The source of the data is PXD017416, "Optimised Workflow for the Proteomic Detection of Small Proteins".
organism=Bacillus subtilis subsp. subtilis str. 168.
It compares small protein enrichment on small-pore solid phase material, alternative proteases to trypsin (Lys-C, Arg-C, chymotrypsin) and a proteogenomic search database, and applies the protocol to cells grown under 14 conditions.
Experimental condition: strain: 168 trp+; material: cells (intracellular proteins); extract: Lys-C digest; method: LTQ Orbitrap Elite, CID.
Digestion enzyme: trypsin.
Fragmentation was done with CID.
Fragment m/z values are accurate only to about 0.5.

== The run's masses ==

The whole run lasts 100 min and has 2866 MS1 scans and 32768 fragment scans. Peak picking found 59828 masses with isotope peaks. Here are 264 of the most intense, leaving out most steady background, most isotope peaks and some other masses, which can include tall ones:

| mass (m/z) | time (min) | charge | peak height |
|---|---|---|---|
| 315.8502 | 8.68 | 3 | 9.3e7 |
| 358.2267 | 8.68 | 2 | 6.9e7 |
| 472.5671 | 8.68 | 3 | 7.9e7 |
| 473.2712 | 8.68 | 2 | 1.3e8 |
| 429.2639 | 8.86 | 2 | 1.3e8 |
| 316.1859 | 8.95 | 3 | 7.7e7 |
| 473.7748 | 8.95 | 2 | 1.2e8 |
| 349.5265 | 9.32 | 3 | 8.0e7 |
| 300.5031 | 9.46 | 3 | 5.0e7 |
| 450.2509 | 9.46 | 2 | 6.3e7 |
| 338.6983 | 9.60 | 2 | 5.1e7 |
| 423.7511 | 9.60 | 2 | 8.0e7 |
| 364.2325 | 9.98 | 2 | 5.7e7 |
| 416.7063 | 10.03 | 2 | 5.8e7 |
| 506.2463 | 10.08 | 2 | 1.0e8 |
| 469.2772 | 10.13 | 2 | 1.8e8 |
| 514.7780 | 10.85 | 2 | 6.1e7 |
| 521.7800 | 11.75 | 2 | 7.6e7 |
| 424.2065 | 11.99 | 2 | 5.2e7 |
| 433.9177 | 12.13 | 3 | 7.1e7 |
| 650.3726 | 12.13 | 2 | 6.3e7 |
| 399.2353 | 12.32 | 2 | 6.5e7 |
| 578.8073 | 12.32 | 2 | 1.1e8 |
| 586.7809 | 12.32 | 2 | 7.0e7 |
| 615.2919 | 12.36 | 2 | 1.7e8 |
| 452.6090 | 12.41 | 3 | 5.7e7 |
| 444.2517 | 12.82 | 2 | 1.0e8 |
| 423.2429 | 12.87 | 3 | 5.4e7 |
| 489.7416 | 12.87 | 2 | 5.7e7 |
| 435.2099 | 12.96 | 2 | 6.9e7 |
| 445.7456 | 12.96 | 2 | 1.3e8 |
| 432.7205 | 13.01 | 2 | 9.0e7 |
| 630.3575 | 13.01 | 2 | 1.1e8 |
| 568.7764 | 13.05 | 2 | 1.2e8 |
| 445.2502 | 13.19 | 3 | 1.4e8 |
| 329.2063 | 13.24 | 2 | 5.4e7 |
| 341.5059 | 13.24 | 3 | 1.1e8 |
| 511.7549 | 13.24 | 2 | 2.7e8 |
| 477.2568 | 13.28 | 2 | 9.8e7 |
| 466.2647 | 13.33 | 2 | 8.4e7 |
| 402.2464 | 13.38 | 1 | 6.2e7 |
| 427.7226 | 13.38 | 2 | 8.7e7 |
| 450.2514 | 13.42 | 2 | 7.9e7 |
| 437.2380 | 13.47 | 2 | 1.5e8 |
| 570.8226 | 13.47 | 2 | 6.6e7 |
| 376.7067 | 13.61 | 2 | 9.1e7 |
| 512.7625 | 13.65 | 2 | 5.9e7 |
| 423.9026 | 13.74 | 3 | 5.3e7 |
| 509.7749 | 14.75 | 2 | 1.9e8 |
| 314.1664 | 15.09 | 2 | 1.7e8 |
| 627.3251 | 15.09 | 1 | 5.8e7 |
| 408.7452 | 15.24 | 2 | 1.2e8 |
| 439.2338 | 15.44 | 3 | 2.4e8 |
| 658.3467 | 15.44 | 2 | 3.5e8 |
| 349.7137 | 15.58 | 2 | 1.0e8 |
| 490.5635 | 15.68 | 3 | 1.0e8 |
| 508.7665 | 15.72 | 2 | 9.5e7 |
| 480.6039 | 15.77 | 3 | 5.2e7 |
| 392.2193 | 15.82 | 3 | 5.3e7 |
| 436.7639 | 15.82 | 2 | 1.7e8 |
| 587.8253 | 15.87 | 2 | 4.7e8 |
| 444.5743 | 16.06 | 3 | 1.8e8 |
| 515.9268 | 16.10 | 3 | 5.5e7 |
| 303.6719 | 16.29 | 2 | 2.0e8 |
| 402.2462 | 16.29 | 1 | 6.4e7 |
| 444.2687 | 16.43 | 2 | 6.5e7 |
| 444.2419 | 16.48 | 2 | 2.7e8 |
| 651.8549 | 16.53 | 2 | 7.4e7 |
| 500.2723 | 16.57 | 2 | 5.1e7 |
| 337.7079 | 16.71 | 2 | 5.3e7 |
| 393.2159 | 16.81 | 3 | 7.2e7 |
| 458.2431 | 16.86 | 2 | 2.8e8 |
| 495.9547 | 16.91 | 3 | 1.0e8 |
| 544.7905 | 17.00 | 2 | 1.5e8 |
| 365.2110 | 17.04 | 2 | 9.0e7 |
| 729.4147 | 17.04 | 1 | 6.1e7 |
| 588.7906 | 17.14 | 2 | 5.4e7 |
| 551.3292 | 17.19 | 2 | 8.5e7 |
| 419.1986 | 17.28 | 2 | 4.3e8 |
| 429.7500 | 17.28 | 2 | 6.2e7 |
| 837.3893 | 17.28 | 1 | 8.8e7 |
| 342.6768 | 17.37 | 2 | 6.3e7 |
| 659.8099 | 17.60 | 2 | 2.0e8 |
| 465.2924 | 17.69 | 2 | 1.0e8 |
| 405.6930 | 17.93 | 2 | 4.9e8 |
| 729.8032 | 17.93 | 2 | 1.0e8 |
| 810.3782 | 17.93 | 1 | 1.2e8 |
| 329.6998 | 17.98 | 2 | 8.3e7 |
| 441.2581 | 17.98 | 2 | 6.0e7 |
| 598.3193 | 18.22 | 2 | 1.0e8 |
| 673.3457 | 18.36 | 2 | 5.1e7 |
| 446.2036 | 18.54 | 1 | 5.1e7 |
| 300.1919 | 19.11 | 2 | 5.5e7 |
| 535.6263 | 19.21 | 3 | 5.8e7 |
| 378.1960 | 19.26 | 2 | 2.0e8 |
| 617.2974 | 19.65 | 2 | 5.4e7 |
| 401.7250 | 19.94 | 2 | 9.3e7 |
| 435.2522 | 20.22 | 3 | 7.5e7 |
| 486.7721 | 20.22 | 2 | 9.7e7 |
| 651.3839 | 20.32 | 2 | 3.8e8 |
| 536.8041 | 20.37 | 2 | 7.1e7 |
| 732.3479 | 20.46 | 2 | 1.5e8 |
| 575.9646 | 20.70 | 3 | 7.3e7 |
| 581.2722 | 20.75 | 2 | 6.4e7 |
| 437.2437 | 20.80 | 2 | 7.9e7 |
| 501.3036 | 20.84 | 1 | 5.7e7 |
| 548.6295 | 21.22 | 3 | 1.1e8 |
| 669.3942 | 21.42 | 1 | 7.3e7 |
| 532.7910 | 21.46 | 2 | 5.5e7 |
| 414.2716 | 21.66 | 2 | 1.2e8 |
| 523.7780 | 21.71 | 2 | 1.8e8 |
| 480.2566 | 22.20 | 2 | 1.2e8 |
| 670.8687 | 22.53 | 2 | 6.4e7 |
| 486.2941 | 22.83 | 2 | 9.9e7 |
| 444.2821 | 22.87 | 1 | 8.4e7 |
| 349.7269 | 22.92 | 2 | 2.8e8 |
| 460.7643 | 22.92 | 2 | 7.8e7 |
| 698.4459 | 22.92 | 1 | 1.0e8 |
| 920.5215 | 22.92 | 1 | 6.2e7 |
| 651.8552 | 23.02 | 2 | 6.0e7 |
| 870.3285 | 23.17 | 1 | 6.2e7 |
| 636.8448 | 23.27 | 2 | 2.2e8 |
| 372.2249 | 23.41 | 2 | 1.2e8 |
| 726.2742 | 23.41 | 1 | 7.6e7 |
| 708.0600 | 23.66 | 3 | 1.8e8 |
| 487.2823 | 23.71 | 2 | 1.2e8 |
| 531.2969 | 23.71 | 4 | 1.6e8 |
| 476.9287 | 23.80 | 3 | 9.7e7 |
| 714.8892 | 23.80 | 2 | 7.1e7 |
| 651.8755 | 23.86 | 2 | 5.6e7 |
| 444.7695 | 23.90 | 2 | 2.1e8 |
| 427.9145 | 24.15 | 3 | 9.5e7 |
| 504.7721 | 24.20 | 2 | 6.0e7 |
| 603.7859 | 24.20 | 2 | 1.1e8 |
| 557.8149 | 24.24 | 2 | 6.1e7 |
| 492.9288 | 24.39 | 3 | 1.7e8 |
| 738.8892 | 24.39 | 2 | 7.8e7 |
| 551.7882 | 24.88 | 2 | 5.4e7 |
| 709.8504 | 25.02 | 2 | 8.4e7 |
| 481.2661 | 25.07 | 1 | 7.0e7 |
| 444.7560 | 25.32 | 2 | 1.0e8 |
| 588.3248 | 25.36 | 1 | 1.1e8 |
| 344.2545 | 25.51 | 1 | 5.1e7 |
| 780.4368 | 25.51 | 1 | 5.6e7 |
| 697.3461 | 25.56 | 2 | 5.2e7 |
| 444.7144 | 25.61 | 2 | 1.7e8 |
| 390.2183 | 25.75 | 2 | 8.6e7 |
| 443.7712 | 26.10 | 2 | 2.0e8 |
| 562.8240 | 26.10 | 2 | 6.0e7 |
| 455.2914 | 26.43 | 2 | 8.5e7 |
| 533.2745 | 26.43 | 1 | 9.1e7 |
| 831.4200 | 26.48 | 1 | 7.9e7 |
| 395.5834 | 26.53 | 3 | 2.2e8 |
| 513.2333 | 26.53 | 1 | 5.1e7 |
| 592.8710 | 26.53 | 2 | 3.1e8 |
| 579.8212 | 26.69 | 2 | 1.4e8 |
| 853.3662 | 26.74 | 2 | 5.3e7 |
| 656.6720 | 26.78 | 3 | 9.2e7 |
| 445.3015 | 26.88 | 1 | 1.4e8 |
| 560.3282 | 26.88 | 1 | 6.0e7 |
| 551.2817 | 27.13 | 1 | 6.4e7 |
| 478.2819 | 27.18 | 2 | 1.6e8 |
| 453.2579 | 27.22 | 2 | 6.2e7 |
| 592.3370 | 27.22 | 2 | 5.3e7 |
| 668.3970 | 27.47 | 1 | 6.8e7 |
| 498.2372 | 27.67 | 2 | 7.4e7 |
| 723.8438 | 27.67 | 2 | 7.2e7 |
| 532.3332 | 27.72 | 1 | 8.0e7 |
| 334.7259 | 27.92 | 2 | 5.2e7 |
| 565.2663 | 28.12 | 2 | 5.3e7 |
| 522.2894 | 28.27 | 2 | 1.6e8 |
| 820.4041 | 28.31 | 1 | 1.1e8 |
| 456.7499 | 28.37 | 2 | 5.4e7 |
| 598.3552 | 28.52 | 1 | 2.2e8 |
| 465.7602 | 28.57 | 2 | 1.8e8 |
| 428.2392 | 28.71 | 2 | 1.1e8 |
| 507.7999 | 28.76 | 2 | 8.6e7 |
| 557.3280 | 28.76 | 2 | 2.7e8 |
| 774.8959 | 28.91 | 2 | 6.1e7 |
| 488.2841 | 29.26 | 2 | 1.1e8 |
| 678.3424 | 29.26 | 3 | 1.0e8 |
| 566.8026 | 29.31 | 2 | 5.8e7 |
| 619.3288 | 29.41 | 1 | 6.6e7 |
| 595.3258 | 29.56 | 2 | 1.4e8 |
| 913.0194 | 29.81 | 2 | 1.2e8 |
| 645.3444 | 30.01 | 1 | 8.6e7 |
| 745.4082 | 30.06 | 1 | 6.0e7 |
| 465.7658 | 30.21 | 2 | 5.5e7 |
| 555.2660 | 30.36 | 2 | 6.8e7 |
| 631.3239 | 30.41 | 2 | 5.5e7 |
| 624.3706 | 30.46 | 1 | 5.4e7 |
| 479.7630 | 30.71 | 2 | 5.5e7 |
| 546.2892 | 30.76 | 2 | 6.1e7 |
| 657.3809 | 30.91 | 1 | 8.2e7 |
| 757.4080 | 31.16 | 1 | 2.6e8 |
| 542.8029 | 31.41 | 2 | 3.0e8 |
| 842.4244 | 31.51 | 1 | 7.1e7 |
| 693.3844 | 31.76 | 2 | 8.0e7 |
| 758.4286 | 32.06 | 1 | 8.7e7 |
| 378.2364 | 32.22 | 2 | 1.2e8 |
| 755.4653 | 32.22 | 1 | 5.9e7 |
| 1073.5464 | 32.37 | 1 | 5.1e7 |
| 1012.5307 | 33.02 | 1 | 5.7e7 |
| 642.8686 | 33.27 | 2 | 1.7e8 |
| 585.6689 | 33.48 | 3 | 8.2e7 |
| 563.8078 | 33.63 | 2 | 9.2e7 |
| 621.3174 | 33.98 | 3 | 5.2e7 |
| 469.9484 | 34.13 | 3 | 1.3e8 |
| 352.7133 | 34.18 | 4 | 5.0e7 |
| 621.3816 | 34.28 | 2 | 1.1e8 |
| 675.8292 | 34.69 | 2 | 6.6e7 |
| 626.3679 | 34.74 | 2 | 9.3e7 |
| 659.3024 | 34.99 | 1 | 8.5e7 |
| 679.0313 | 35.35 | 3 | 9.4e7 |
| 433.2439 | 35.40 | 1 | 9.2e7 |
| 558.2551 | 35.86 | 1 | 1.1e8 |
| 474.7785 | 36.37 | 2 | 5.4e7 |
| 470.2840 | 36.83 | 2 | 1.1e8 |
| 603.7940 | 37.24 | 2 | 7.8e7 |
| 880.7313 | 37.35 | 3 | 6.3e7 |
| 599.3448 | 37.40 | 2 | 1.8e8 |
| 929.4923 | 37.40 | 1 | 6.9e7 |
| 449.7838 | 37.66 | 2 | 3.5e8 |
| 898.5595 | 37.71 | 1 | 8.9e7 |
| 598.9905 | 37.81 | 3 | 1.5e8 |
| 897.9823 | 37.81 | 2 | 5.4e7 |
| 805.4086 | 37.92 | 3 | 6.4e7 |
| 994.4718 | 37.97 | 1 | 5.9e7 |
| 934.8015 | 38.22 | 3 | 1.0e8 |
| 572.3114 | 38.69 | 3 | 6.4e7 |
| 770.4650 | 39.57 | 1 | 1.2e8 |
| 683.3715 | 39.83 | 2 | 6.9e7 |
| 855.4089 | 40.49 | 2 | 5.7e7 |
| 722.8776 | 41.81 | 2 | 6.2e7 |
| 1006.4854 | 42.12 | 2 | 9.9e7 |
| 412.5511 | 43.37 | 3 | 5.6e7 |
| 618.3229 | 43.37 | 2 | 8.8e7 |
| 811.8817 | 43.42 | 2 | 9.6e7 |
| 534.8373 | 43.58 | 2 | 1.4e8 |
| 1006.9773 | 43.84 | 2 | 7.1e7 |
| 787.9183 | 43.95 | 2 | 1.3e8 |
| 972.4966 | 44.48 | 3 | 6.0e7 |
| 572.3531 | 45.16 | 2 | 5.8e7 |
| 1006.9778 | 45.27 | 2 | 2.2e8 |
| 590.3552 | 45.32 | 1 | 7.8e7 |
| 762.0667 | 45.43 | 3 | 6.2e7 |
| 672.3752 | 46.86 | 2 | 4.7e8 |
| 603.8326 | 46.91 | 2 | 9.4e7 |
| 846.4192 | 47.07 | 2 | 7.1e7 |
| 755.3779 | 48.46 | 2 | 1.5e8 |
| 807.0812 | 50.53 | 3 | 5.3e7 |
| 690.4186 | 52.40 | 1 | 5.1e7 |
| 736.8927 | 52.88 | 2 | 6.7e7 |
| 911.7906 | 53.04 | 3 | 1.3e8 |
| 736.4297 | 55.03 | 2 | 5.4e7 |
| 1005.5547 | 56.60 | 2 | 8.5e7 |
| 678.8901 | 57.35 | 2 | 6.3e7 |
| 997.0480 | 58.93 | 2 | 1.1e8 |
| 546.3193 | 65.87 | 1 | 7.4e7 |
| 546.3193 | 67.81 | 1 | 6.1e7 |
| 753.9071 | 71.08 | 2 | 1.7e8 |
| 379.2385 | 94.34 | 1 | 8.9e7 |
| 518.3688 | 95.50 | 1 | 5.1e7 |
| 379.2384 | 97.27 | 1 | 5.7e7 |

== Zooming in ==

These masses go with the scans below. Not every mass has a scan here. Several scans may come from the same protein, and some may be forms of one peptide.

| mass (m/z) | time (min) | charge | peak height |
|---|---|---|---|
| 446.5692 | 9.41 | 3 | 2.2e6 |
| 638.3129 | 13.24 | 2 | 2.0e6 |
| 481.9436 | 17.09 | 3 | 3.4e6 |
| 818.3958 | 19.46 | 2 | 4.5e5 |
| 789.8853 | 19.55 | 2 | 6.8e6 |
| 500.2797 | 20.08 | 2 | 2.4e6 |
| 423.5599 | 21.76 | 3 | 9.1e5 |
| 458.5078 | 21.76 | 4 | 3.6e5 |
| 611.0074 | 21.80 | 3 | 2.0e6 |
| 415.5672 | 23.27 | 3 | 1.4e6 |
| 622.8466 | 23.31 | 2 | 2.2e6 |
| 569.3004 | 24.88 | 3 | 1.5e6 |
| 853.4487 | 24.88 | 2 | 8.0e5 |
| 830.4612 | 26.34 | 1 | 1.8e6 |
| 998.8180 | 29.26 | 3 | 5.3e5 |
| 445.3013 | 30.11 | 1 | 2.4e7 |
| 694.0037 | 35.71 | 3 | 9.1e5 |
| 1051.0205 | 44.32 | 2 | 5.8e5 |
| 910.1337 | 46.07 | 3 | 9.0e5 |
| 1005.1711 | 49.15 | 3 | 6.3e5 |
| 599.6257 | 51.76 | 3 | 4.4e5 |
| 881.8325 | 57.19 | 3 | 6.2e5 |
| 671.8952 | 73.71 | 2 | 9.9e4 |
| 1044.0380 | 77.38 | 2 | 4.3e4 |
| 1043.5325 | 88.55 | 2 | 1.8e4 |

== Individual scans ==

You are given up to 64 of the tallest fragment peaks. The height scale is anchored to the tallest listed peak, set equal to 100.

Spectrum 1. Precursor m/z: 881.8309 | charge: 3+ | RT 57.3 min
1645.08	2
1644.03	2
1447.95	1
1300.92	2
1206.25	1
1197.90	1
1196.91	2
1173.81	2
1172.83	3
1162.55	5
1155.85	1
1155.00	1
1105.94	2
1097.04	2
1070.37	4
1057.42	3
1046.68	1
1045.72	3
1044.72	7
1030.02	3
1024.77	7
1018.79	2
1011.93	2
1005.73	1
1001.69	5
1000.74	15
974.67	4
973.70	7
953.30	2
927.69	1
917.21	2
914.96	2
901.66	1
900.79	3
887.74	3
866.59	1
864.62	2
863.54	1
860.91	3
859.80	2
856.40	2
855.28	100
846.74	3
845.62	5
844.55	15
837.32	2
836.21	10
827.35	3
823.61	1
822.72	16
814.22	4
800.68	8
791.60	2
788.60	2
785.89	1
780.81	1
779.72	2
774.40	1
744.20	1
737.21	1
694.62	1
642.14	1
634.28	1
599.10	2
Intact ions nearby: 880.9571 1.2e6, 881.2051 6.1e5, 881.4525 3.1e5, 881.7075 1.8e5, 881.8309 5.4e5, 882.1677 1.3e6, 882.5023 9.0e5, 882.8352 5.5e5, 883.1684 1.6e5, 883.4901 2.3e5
Proposed sequence: IVRGGGTFVLPVFQQAEPLSLLSSK
Certainty: 99%
Explained peaks: y8 (844.55) | y9 (973.70) | y10 (1044.72) | y11 (1172.83) | y12 (1300.92) | y15^2+ (822.72) | b9 (887.74) | b10 (1000.74) | b12 (1196.91) | b15^2+ (800.68) | b16^2+ (836.21) | b17^2+ (900.79) | b21^2+ (1105.94) | b22^2+ (1162.55) | y8 13C (845.62) | y9 13C (974.67) | b10 13C (1001.69) | y10 13C (1045.72) | y11 13C (1173.81) | b12 13C (1197.90)

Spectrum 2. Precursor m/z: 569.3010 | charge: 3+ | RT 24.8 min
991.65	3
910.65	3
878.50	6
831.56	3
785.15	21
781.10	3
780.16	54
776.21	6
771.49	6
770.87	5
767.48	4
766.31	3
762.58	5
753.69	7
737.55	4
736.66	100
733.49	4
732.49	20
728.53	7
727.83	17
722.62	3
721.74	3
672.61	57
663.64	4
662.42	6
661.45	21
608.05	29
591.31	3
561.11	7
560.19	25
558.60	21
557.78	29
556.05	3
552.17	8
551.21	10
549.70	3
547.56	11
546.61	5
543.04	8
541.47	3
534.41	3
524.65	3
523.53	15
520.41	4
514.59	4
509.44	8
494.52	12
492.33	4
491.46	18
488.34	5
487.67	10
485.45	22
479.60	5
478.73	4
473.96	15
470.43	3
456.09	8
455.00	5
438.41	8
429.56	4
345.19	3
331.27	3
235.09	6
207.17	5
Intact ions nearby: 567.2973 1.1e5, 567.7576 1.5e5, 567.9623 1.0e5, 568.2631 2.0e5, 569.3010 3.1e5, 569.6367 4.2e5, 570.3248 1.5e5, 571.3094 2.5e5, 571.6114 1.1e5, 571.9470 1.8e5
Proposed sequence: FSQEVQRVASQDLAK
Certainty: 99%
Explained peaks: y6 (661.45) | y7 (732.49) | y8 (831.56) | y9^2+ (494.52) | y11^2+ (608.05) | y12^2+ (672.61) | y13^2+ (736.66) | y13^3+ (491.46) | y14^2+ (780.16) | b2 (235.09) | b5 (591.31) | b7^2+ (438.41) | b8^2+ (487.67) | b9^2+ (523.53) | b3-18 (345.19) | b10-18^2+ (557.78) | a2 (207.17) | y9-18^2+ or y13-18^3+ (485.45) | y6 13C (662.42) | y7 13C (733.49)

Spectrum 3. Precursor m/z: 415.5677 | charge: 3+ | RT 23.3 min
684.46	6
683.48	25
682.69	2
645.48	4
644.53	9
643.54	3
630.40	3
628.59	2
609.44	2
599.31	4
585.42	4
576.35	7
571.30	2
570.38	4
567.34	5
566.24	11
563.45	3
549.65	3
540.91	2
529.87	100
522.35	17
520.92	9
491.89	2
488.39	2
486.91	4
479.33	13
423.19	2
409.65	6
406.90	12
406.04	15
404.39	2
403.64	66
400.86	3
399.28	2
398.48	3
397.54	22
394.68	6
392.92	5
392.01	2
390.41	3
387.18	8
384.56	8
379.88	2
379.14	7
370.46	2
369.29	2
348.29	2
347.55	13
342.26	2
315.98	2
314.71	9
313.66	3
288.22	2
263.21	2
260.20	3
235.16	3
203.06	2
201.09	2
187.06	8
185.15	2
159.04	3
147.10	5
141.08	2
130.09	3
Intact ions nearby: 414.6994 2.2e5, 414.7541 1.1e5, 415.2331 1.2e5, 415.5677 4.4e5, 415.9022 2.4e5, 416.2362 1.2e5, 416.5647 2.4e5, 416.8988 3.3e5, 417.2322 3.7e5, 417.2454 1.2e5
Proposed sequence: GETEAEVIRLK
Certainty: 95%
Explained peaks: y1 (147.10) | y5 (628.59) | y5^2+ (314.71) | y8^2+ (479.33) | y9^2+ (529.87) | b2 (187.06) | y9-18^2+ (520.92) | a2 (159.04) | y7-18^2+ or b8-18^2+ (406.04)

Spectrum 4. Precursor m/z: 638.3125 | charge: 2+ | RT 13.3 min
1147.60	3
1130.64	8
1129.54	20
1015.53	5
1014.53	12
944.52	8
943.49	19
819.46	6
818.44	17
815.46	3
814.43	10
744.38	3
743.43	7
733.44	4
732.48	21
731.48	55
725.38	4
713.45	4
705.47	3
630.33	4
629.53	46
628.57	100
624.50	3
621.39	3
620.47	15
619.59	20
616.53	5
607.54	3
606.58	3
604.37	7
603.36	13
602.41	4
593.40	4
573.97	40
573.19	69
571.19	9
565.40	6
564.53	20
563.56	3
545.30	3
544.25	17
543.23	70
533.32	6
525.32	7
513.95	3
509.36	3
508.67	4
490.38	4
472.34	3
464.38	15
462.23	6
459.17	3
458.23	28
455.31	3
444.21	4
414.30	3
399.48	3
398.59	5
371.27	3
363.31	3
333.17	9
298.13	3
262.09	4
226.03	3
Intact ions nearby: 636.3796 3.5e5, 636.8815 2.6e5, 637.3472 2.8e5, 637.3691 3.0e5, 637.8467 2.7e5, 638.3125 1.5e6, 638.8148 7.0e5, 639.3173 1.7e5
Proposed sequence: RDADIATAEADK
Certainty: 99%
Explained peaks: y2 (262.09) | y3 (333.17) | y4 (462.23) | y5 (533.32) | y7 (705.47) | y8 (818.44) | b4 (458.23) | b5 (571.19) | b7 (743.43) | b8 (814.43) | b9 (943.49) | b10 (1014.53) | b11 (1129.54) | y4-18 (444.21) | b7-18 (725.38) | a5 (543.23) | b4 13C (459.17) | b7 13C (744.38) | b8 13C (815.46) | y8 13C (819.46) | b9 13C (944.52) | b10 13C (1015.53) | b11 13C (1130.64)

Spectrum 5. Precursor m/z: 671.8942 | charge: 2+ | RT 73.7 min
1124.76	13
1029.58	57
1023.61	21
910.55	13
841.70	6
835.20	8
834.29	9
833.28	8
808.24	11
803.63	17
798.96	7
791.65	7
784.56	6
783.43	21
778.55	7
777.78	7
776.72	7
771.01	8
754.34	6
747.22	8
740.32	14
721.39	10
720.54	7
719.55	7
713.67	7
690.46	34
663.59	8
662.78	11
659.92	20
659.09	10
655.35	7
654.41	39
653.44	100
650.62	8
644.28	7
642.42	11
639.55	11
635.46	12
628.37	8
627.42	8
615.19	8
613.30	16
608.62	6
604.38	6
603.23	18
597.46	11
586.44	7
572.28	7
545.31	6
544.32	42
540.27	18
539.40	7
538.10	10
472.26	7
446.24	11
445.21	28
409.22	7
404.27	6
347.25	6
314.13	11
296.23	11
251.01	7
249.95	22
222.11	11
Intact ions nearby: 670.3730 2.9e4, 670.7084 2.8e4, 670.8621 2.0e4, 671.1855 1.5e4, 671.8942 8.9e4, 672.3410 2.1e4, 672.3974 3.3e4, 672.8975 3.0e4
Proposed sequence: SLLPELSGLITSL
Certainty: 99%
Explained peaks: y6 (603.23) | y7 (690.46) | y8 (803.63) | y10 (1029.58) | b3 (314.13) | b5 (540.27) | b6 (653.44) | b7 (740.32) | b9 (910.55) | b10 (1023.61) | b11 (1124.76) | b3-18 (296.23) | b6-18 (635.46) | precursor-18^2+ (662.78) | y6 13C (604.38) | b6 13C (654.41)

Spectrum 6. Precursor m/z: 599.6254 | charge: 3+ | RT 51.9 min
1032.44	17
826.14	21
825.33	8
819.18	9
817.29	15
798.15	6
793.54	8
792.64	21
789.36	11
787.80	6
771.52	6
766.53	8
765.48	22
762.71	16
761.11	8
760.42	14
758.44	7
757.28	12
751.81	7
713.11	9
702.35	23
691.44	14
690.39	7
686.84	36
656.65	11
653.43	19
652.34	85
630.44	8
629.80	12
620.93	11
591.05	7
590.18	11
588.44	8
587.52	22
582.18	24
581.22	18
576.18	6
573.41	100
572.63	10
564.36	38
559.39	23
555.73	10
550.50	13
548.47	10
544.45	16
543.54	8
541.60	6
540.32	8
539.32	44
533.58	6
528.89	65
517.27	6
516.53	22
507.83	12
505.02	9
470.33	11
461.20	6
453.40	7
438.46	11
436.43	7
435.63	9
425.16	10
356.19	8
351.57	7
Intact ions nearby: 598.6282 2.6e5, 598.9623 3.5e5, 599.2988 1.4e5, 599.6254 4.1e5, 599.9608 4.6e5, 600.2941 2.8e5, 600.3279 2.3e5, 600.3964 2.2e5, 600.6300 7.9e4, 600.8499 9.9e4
Proposed sequence: REETWSDQILNFMK
Certainty: 99%
Explained peaks: y3 (425.16) | y4 (539.32) | y5 (652.34) | y6 (765.48) | y8^2+ (505.02) | y9^2+ (548.47) | b5 (702.35) | b6 (789.36) | b8 (1032.44) | b9^2+ (573.41) | b10^2+ (629.80) | b11^2+ (686.84) | b12^2+ (760.42) | b13^2+ (826.14) | b8-18^2+ (507.83) | b9-18^2+ (564.36) | b10-18^2+ (620.93) | y4 13C (540.32) | y5 13C (653.43) | y6 13C (766.53)

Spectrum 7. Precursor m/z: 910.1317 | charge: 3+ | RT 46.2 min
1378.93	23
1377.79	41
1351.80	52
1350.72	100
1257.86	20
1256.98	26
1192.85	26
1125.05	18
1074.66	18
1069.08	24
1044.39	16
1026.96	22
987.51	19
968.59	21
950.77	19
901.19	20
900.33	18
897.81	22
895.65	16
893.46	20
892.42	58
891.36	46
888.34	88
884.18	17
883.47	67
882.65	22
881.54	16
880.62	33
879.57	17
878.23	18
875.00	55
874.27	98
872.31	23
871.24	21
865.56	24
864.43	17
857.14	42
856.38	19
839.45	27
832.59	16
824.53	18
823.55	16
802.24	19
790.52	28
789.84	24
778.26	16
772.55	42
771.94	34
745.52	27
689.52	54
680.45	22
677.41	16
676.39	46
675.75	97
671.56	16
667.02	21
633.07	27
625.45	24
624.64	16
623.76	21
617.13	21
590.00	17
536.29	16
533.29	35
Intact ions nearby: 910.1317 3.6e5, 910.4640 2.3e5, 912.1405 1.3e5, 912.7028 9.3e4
Proposed sequence: SEVLHSGISIIQIPEGVEYGEGNTAK with an M+1 precursor
Certainty: 85%
Runners-up: none of these - 15%
Explained peaks: y7 (676.39) | y8 (839.45) | y9 (968.59) | y13 (1350.72) | y13^2+ (675.75) | b8 (823.55) | b12^2+ (633.07) | b13 (1377.79) | b13^2+ (689.52) | b17^2+ (880.62) | b19^2+ (1026.96) | b9-18 (892.42) | y7 13C (677.41) | b9-18 13C (893.46) | y13 13C (1351.80) | b13 13C (1378.93)

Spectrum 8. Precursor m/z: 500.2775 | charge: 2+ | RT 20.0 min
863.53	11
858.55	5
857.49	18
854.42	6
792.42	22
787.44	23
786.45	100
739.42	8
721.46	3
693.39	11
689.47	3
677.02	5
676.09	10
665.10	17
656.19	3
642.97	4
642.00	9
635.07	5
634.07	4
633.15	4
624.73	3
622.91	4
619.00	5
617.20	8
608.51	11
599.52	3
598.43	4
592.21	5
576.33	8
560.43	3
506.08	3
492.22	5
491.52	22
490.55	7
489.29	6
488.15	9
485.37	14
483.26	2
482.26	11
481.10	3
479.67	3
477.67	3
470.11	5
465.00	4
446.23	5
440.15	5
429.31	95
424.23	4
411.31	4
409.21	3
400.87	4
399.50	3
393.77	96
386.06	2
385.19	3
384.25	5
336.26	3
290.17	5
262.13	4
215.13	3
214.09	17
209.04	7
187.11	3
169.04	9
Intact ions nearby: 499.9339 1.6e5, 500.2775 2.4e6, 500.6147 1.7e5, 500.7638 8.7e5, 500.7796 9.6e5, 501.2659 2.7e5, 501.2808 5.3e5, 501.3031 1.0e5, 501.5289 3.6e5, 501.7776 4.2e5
Proposed sequence: AAAPLSNIDK
Certainty: 99%
Explained peaks: y2 (262.13) | y4 (489.29) | y5 (576.33) | y6 (689.47) | y7 (786.45) | y7^2+ (393.77) | y8 (857.49) | y8^2+ (429.31) | b3 (214.09) | b5 (424.23) | b8-17 (721.46) | precursor-18^2+ (491.52) | y7 13C (787.44) | y8 13C (858.55)

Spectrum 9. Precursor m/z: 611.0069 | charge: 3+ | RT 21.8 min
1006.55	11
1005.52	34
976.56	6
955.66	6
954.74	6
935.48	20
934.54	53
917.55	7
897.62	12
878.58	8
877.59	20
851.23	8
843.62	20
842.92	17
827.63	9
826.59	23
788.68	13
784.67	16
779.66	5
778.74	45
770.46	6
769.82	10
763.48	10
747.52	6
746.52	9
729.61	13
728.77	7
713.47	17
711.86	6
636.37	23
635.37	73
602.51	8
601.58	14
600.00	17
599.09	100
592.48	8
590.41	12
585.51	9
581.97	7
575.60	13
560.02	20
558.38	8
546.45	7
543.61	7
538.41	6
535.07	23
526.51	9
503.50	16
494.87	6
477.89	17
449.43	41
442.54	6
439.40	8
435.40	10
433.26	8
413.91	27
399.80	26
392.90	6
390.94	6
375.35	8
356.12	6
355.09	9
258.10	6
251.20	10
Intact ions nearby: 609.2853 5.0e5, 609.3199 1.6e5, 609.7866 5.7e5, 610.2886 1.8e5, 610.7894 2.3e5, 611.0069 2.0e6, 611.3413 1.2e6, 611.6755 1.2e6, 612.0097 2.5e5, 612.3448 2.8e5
Proposed sequence: KRELSVLAGNQPYVEK
Certainty: 99%
Explained peaks: y3 (375.35) | y4 (538.41) | y5 (635.37) | y6 (763.48) | y7 (877.59) | y7^2+ (439.40) | y8 (934.54) | y9 (1005.52) | y9^2+ (503.50) | y10^2+ (560.02) | b6 (713.47) | b7 (826.59) | b7^2+ (413.91) | b8 (897.62) | b8^2+ (449.43) | b9 (954.74) | b9^2+ (477.89) | b10^2+ (535.07) | b11^2+ (599.09) | b14^2+ (778.74) | y2-18 (258.10) | b15^2+ or y15-18^2+ (842.92) | y5 13C (636.37) | b7 13C (827.63) | y7 13C (878.58) | y8 13C (935.48) | y9 13C (1006.55)

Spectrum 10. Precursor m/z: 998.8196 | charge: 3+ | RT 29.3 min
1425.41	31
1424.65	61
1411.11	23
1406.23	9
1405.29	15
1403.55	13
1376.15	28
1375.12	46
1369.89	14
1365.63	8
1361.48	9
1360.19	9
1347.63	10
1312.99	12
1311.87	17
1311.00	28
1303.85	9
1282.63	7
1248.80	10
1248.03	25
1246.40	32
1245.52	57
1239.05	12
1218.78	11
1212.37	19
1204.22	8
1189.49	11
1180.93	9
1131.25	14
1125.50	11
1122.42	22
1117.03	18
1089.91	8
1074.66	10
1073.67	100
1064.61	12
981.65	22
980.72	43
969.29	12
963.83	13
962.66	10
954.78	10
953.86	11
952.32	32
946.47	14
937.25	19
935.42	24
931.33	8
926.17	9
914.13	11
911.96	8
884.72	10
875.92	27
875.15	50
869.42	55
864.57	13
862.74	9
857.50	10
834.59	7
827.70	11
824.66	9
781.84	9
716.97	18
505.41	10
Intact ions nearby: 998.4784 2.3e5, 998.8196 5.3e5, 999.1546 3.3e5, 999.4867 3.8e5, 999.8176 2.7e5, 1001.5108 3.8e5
Proposed sequence: ANADQAYDLETARARQ[+0.9840]QVTEQEMQVK
Certainty: 35%
Runners-up: ANADQAYDLETARARQQ[+0.9840]VTEQEMQVK - 35%; ANADQAYDLETARARQQVTEQ[+0.9840]EMQVK - 10%; none of these - 20%
Explained peaks under the best match: y4 (505.41) | y18^2+ (1073.67) | y19^2+ (1131.25) | y21^2+ (1248.03) | y22^3+ (875.15) | y23^2+ (1369.89) | y24^2+ (1405.29) | b20^2+ (1117.03) | b21^2+ (1180.93) | b23^2+ (1311.00) | b24^2+ (1375.12) | b25^2+ (1424.65) | b17^2+ or y16^2+ (952.32) | b22^2+ or b12-18 (1245.52)

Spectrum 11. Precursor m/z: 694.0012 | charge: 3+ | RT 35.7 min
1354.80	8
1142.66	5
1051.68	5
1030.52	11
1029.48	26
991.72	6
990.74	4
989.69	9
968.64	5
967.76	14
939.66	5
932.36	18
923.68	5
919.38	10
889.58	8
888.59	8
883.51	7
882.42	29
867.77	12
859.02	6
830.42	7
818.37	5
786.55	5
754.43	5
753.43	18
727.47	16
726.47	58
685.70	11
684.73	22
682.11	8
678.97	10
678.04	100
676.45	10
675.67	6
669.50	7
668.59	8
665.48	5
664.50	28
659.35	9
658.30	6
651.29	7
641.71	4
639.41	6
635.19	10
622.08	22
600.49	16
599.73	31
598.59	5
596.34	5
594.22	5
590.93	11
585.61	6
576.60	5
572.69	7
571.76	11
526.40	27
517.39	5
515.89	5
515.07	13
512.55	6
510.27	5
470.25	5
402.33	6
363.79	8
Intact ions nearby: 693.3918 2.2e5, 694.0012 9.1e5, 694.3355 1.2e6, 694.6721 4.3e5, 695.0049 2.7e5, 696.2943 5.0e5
Proposed sequence: GVRGDIQPDLFENEYEAK
Certainty: 99%
Explained peaks: y4 (510.27) | y5 (639.41) | y6 (753.43) | y7 (882.42) | y8 (1029.48) | y9 (1142.66) | y9^2+ (571.76) | y11 (1354.80) | y11^2+ (678.04) | b7 (726.47) | b7^2+ (363.79) | b10 (1051.68) | b10^2+ (526.40) | b11^2+ (599.73) | b12^2+ (664.50) | b15^2+ (867.77) | b16^2+ (932.36) | b17^2+ (967.76) | b11-18^2+ (590.93) | b7 13C (727.47) | y6 13C (754.43) | y7 13C (883.51) | y8 13C (1030.52)

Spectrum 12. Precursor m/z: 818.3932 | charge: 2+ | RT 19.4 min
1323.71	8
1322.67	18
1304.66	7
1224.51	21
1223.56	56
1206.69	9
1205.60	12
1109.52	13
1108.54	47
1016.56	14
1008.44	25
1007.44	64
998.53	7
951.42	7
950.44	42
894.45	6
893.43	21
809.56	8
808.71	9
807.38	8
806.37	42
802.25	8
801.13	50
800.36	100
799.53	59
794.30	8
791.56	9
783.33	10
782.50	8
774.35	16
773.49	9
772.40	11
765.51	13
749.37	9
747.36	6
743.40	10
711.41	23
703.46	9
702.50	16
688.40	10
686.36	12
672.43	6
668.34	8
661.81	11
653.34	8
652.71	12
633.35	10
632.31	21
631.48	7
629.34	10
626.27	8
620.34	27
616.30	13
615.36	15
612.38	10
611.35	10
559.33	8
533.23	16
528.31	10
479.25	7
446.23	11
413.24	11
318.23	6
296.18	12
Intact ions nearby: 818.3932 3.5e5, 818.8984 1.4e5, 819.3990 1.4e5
Proposed sequence: none found

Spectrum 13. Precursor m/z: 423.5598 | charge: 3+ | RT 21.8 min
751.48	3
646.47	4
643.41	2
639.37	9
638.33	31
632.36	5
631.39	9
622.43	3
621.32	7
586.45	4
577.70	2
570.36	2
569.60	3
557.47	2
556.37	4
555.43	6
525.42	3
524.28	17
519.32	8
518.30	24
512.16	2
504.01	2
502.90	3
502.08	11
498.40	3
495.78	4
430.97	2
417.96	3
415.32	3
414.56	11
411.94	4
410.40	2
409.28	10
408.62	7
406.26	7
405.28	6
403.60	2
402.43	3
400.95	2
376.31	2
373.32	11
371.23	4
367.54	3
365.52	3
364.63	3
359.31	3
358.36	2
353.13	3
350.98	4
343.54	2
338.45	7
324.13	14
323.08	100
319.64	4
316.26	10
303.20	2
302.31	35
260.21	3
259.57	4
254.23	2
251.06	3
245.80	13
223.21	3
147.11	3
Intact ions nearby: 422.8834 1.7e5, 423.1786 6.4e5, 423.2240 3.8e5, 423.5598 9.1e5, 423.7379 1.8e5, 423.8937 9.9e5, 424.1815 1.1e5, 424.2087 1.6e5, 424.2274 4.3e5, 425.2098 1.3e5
Proposed sequence: PRTYLNDYVK
Certainty: 99%
Explained peaks: y1 (147.11) | y3 (409.28) | y4 (524.28) | y5 (638.33) | y5^2+ (319.64) | y6 (751.48) | y6^2+ (376.31) | y9^2+ (586.45) | b2 (254.23) | b4 (518.30) | b5 (631.39) | b5^2+ (316.26) | b6^2+ (373.32) | y3 13C (410.40) | b4 13C (519.32) | y4 13C (525.42) | b5 13C (632.36) | y5 13C (639.37)

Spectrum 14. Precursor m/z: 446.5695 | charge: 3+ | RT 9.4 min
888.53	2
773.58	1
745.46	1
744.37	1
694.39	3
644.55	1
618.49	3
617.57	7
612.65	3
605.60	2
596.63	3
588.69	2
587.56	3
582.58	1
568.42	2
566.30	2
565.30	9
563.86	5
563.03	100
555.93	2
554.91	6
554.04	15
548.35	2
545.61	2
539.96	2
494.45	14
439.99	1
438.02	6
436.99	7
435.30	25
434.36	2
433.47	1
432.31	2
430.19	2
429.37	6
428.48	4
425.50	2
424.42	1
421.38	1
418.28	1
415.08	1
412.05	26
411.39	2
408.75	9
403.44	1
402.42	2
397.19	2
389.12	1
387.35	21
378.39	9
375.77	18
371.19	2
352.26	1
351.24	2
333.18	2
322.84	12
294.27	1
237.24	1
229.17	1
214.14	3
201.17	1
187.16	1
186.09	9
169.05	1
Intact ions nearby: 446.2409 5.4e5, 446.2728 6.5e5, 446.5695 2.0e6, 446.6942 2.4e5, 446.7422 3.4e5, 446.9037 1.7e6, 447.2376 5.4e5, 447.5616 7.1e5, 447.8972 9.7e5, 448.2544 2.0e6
Proposed sequence: NVHVDEGGNRIK
Certainty: 99%
Explained peaks: y6^2+ (322.84) | y7^2+ (387.35) | y9^2+ (494.45) | y10^2+ (563.03) | y10^3+ (375.77) | y11^2+ (612.65) | y11^3+ (408.75) | b2 (214.14) | b3 (351.24) | b5 (565.30) | b6 (694.39) | b10^2+ (539.96) | b11^2+ (596.63) | y7-18^2+ (378.39) | y10-18^2+ (554.04) | b4-18 (432.31) | a2 (186.09) | b5 13C (566.30)

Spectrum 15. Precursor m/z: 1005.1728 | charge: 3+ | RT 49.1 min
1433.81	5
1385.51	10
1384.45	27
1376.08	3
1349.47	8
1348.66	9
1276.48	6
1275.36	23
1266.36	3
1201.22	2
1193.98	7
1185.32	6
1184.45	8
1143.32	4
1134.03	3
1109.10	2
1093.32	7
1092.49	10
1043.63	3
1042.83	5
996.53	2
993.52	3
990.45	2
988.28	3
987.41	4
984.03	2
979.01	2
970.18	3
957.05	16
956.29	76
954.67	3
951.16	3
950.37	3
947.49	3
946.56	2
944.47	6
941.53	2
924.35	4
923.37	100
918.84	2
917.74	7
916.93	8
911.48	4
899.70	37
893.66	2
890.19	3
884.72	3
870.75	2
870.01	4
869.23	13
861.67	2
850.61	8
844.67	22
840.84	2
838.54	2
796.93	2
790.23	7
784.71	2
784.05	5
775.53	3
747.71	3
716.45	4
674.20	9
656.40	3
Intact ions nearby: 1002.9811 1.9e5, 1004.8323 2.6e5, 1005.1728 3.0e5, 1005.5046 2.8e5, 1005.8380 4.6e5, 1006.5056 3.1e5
Proposed sequence: KRDTSAGIDTTSIFSR[+0.9840]PSYVTTYFAVE
Certainty: 40%
Runners-up: KRDTSAGIDTTSIFSRPSYVTTYFAVE with an M+1 precursor - 20%; none of these - 40%
Explained peaks under the best match: y9 (1092.49) | b7 (716.45) | b9 (944.47) | b13^2+ (674.20) | b16^2+ (869.23) | b23^2+ (1275.36) | b24^2+ (1348.66) | b24^3+ (899.70) | b25^2+ (1384.45) | b25^3+ (923.37) | b26^3+ (956.29) | y9 13C (1093.32)

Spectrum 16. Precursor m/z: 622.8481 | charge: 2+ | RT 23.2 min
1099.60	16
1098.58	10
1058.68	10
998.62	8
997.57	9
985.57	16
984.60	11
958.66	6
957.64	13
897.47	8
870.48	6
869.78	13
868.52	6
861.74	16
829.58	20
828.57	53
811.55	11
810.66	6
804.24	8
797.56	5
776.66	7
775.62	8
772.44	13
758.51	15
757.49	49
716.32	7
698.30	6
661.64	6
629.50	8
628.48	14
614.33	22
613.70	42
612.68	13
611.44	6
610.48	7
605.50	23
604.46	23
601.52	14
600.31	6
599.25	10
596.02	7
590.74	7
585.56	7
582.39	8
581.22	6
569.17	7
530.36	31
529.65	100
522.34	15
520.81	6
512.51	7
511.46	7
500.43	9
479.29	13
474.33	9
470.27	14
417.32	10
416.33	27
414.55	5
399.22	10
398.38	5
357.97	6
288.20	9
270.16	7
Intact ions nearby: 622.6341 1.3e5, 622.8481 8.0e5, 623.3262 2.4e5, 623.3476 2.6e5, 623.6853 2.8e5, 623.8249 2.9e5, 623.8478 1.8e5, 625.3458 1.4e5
Proposed sequence: GETEAEVIRLK
Certainty: 99%
Explained peaks: y3 (416.33) | y5 (628.48) | y6 (757.49) | y7 (828.57) | y8 (957.64) | y8^2+ (479.29) | y9 (1058.68) | b3 (288.20) | b7 (716.32) | b9 (985.57) | b10 (1098.58) | y3-18 (398.38) | y4-18 (511.46) | y5-18 (610.48) | y7-18 (810.66) | b3-18 (270.16) | b4-18 (399.22) | b5-18 (470.27) | b6-18 (599.25) | b7-18 (698.30) | y9^2+ or y4 (529.65) | precursor-18^2+ (613.70) | y6 13C (758.51) | y7 13C (829.58) | y8 13C (958.66)

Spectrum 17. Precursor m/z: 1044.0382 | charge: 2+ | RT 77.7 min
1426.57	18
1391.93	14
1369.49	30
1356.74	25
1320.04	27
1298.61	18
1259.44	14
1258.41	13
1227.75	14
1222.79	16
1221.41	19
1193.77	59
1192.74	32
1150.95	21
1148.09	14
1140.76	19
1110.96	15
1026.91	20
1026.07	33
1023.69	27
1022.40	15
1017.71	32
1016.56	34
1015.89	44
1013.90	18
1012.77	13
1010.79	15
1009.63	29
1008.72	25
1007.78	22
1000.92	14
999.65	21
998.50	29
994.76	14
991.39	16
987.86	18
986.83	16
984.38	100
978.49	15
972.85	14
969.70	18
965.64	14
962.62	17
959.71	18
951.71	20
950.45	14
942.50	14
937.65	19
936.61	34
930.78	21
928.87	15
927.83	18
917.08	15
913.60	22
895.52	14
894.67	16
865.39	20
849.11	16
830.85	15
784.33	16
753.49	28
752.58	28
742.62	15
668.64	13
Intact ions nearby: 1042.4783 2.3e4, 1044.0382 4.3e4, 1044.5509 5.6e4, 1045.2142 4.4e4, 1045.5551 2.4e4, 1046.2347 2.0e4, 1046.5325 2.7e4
Proposed sequence: IAAAFEQYGQAAIFDMIVK with an M+1 precursor
Certainty: 80%
Runners-up: IAAAFEQYGQ[+0.9840]AAIFDMIVK - 10%
Explained peaks under the best match: y6 (752.58) | y8 (936.61) | y9 (1007.78) | y11 (1192.74) | y13^2+ (742.62) | b8 (894.67) | b9 or y17^2+ (951.71) | y8 13C (937.65)

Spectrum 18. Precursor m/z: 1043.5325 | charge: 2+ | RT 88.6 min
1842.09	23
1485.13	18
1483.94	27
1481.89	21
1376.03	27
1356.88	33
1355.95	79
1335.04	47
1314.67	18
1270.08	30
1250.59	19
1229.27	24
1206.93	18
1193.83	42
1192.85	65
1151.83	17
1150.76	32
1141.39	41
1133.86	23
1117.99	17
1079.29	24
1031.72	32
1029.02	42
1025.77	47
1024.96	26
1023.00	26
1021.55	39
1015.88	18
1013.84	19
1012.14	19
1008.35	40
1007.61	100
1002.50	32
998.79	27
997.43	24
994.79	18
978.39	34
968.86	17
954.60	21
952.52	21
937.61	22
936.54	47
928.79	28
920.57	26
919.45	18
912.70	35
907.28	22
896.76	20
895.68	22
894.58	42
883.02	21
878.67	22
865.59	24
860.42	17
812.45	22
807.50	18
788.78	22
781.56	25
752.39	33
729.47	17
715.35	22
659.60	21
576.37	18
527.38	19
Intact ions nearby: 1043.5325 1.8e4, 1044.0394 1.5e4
Proposed sequence: IAAAFEQYGQAAIFDMIVK
Certainty: 90%
Explained peaks: y6 (752.39) | y7 (865.59) | y8 (936.54) | y9 (1007.61) | y11 (1192.85) | y12 (1355.95) | y13 (1483.94) | b8 (894.58) | b11 (1150.76) | b13 (1335.04) | b14 (1481.89) | y16-18^2+ (907.28) | b8 13C (895.68) | y8 13C (937.61) | b11 13C (1151.83) | y11 13C (1193.83) | y12 13C (1356.88) | y13 13C (1485.13)

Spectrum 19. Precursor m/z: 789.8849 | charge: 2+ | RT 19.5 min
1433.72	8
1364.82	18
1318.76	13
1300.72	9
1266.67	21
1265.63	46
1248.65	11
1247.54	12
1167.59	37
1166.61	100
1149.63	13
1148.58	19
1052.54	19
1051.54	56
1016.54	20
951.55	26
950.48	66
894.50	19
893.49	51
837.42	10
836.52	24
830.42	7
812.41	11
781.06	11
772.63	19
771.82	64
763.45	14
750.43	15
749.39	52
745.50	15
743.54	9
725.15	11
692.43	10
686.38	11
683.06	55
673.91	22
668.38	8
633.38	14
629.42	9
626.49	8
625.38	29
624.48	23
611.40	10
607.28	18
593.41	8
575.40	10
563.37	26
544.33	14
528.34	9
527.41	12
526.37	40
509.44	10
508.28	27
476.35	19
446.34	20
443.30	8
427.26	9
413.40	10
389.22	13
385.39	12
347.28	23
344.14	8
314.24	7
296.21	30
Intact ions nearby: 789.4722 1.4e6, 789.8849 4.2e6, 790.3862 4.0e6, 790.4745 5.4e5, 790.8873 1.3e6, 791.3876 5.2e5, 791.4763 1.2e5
Proposed sequence: ITVVDTGGSGESSGANK
Certainty: 99%
Explained peaks: y4 (389.22) | y5 (476.35) | y6 (563.37) | y7 (692.43) | y8 (749.39) | y9 (836.52) | y10 (893.49) | y11 (950.48) | y12 (1051.54) | y12^2+ (526.37) | y13 (1166.61) | y14 (1265.63) | y14^2+ (633.38) | y15 (1364.82) | y15^2+ (683.06) | b4 (413.40) | b5 (528.34) | b6 (629.42) | b7 (686.38) | b8 (743.54) | b9 (830.42) | b11 (1016.54) | b15 (1318.76) | y13-18 (1148.58) | b3-18 (296.21) | b6-18 (611.40) | b7-18 (668.38) | b9-18 (812.41) | b15-18 (1300.72) | a4 (385.39) | b14 or y14-18 (1247.54) | precursor-18^2+ (781.06) | y8 13C (750.43) | y9 13C (837.42) | y10 13C (894.50) | y11 13C (951.55) | y12 13C (1052.54) | y13-18 13C (1149.63) | y13 13C (1167.59) | y14 13C (1266.67)

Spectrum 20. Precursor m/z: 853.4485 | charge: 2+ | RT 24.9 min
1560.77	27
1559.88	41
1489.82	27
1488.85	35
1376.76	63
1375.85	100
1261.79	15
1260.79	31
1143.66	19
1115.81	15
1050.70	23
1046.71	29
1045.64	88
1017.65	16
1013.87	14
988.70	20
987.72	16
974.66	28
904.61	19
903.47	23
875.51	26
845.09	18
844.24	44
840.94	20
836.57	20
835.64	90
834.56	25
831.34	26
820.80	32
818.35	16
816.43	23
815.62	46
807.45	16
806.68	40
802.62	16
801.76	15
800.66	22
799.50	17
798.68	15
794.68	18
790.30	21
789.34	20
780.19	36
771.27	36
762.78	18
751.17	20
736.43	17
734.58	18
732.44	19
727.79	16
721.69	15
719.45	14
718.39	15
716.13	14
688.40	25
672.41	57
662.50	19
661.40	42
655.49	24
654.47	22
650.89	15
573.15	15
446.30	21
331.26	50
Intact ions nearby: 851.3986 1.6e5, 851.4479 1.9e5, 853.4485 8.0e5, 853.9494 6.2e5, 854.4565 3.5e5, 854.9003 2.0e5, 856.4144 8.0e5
The same neutral mass as scan 2, in a different charge state and at about the same time. The peaks in common include scan 2's y6, y7, y8, y12^2+ and y14^2+.
Proposed sequence: FSQEVQRVASQDLAK
Certainty: 99%
Explained peaks: y3 (331.26) | y4 (446.30) | y6 (661.40) | y7 (732.44) | y8 (831.34) | y9 (987.72) | y10 (1115.81) | y12^2+ (672.41) | y14^2+ (780.19) | b7 (875.51) | b8 (974.66) | b9 (1045.64) | b11 (1260.79) | b12 (1375.85) | b13 (1488.85) | b14 (1559.88) | b5-18 (573.15) | precursor-18^2+ (844.24) | y6 13C (662.50) | b9 13C (1046.71) | b11 13C (1261.79) | b12 13C (1376.76) | b13 13C (1489.82) | b14 13C (1560.77)

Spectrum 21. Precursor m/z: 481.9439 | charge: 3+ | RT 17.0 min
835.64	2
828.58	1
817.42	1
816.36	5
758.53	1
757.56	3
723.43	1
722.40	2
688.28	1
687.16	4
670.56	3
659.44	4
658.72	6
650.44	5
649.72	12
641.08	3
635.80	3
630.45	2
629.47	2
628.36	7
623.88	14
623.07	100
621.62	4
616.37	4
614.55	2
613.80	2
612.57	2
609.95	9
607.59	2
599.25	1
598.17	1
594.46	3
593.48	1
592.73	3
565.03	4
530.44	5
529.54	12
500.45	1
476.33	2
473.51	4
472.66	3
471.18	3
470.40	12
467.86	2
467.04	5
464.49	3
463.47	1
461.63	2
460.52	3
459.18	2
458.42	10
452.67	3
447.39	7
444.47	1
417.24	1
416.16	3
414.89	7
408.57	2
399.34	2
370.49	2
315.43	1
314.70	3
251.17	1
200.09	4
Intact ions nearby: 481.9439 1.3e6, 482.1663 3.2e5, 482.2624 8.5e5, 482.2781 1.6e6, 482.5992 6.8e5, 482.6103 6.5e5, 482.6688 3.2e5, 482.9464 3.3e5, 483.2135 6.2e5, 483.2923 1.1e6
Relative to scan 16, the neutral mass is about 199.13 Da heavier. The peaks in common include scan 16's y3, y5 and y6.
Proposed sequence: AKGETEAEVIRLK
Certainty: 99%
Explained peaks: y3 (416.16) | y5 (628.36) | y6 (757.56) | y7^2+ (414.89) | y10^2+ (594.46) | y11^2+ (623.07) | b2 (200.09) | b6 (616.37) | b8 (816.36) | b11^2+ (592.73) | b12^2+ (649.72) | y8-18^2+ (470.40) | b9^2+ or y12^3+ (458.42) | y4 or y9^2+ (529.54) | y5 13C (629.47) | y6 13C (758.53) | b8 13C (817.42)

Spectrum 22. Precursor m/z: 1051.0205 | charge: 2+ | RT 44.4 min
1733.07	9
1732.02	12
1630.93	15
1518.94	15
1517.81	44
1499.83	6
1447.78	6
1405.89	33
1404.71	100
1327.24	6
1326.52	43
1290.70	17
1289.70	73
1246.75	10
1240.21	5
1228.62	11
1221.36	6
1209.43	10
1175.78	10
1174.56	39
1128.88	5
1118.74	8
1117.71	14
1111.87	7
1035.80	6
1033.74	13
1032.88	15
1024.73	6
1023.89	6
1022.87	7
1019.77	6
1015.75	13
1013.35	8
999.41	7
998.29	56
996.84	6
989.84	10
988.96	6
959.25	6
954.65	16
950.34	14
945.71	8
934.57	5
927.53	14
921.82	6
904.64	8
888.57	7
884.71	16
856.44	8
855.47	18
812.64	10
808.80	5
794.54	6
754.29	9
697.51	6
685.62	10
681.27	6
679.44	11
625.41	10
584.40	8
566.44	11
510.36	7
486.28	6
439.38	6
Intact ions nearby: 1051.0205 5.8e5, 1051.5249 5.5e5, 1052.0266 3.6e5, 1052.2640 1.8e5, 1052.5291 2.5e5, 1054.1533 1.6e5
Proposed sequence: LAGQTLIDN[+0.9840]GYVTEDYISK
Certainty: 99%
Explained peaks: y4 (510.36) | y5 (625.41) | y6 (754.29) | y7 (855.47) | y8 (954.65) | y9 (1117.71) | y10 (1174.56) | y11 (1289.70) | y12 (1404.71) | y13 (1517.81) | y14 (1630.93) | y15 (1732.02) | y17^2+ (959.25) | b6 (584.40) | b7 (697.51) | b8 (812.64) | b9 (927.53) | b12 (1246.75) | y13-18 (1499.83) | b6-18 (566.44) | b7-18 (679.44) | b8-18 (794.54) | y7 13C (856.44) | y9 13C (1118.74) | y11 13C (1290.70) | y12 13C (1405.89) | y13 13C (1518.94) | y15 13C (1733.07)

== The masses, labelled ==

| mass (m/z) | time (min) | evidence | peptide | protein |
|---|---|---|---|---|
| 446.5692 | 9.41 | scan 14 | NVHVDEGGNRIK | floT |
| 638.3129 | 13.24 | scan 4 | RDADIATAEADK | floT |
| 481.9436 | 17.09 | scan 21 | AKGETEAEVIRLK | floT |
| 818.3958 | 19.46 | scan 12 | unknown | - |
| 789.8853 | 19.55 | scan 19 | ITVVDTGGSGESSGANK | floT |
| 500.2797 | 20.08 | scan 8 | AAAPLSNIDK | floT |
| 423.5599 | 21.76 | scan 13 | PRTYLNDYVK | nfrA1 |
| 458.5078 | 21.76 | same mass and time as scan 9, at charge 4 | KRELSVLAGNQPYVEK | nfrA1 |
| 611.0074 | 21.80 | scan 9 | KRELSVLAGNQPYVEK | nfrA1 |
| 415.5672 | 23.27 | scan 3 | GETEAEVIRLK | floT |
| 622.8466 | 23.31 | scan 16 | GETEAEVIRLK | floT |
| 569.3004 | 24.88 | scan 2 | FSQEVQRVASQDLAK | floT |
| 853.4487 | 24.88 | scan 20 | FSQEVQRVASQDLAK | floT |
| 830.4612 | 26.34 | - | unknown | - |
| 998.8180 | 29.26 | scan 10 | ANADQAYDLETARARQ[+0.9840]QVTEQEMQVK (only a guess) | floT, if the peptide is right |
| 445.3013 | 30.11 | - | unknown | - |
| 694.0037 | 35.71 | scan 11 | GVRGDIQPDLFENEYEAK | glyS |
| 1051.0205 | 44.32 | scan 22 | LAGQTLIDN[+0.9840]GYVTEDYISK | mtlF |
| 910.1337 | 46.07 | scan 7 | SEVLHSGISIIQIPEGVEYGEGNTAK with an M+1 precursor | mtlF |
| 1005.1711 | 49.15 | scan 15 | KRDTSAGIDTTSIFSR[+0.9840]PSYVTTYFAVE (only a guess) | hmoB, if the peptide is right |
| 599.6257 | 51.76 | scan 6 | REETWSDQILNFMK | nfrA1 |
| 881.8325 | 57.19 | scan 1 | IVRGGGTFVLPVFQQAEPLSLLSSK | floT |
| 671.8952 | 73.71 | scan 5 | SLLPELSGLITSL | glyS |
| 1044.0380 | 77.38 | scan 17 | IAAAFEQYGQAAIFDMIVK with an M+1 precursor (uncertain) | floT |
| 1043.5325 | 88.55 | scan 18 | IAAAFEQYGQAAIFDMIVK | floT |

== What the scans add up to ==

- Scans 1, 2, 3, 4, 8, 14, 16, 17, 18, 19, 20 and 21: 9 peptides of Flotillin-like protein FloT (floT, O32076). These scans cover residues 47-83, 162-176, 209-220, 375-387, 398-416 and 425-451 of its 509 residues. Scan 10 may belong here too.
- Scans 5 and 11: 2 peptides of Glycine--tRNA ligase beta subunit (glyS, P54381). These scans cover residues 129-141 and 584-601 of its 679 residues.
- Scans 6, 9 and 13: 3 peptides of FMN reductase (NADPH) (nfrA1, P39605). These scans cover residues 57-72, 217-230 and 233-242 of its 249 residues.
- Scans 7 and 22: 2 peptides of Mannitol-specific phosphotransferase enzyme IIA component (mtlF, C0H3V2). These scans cover residues 24-42 and 69-94 of its 143 residues.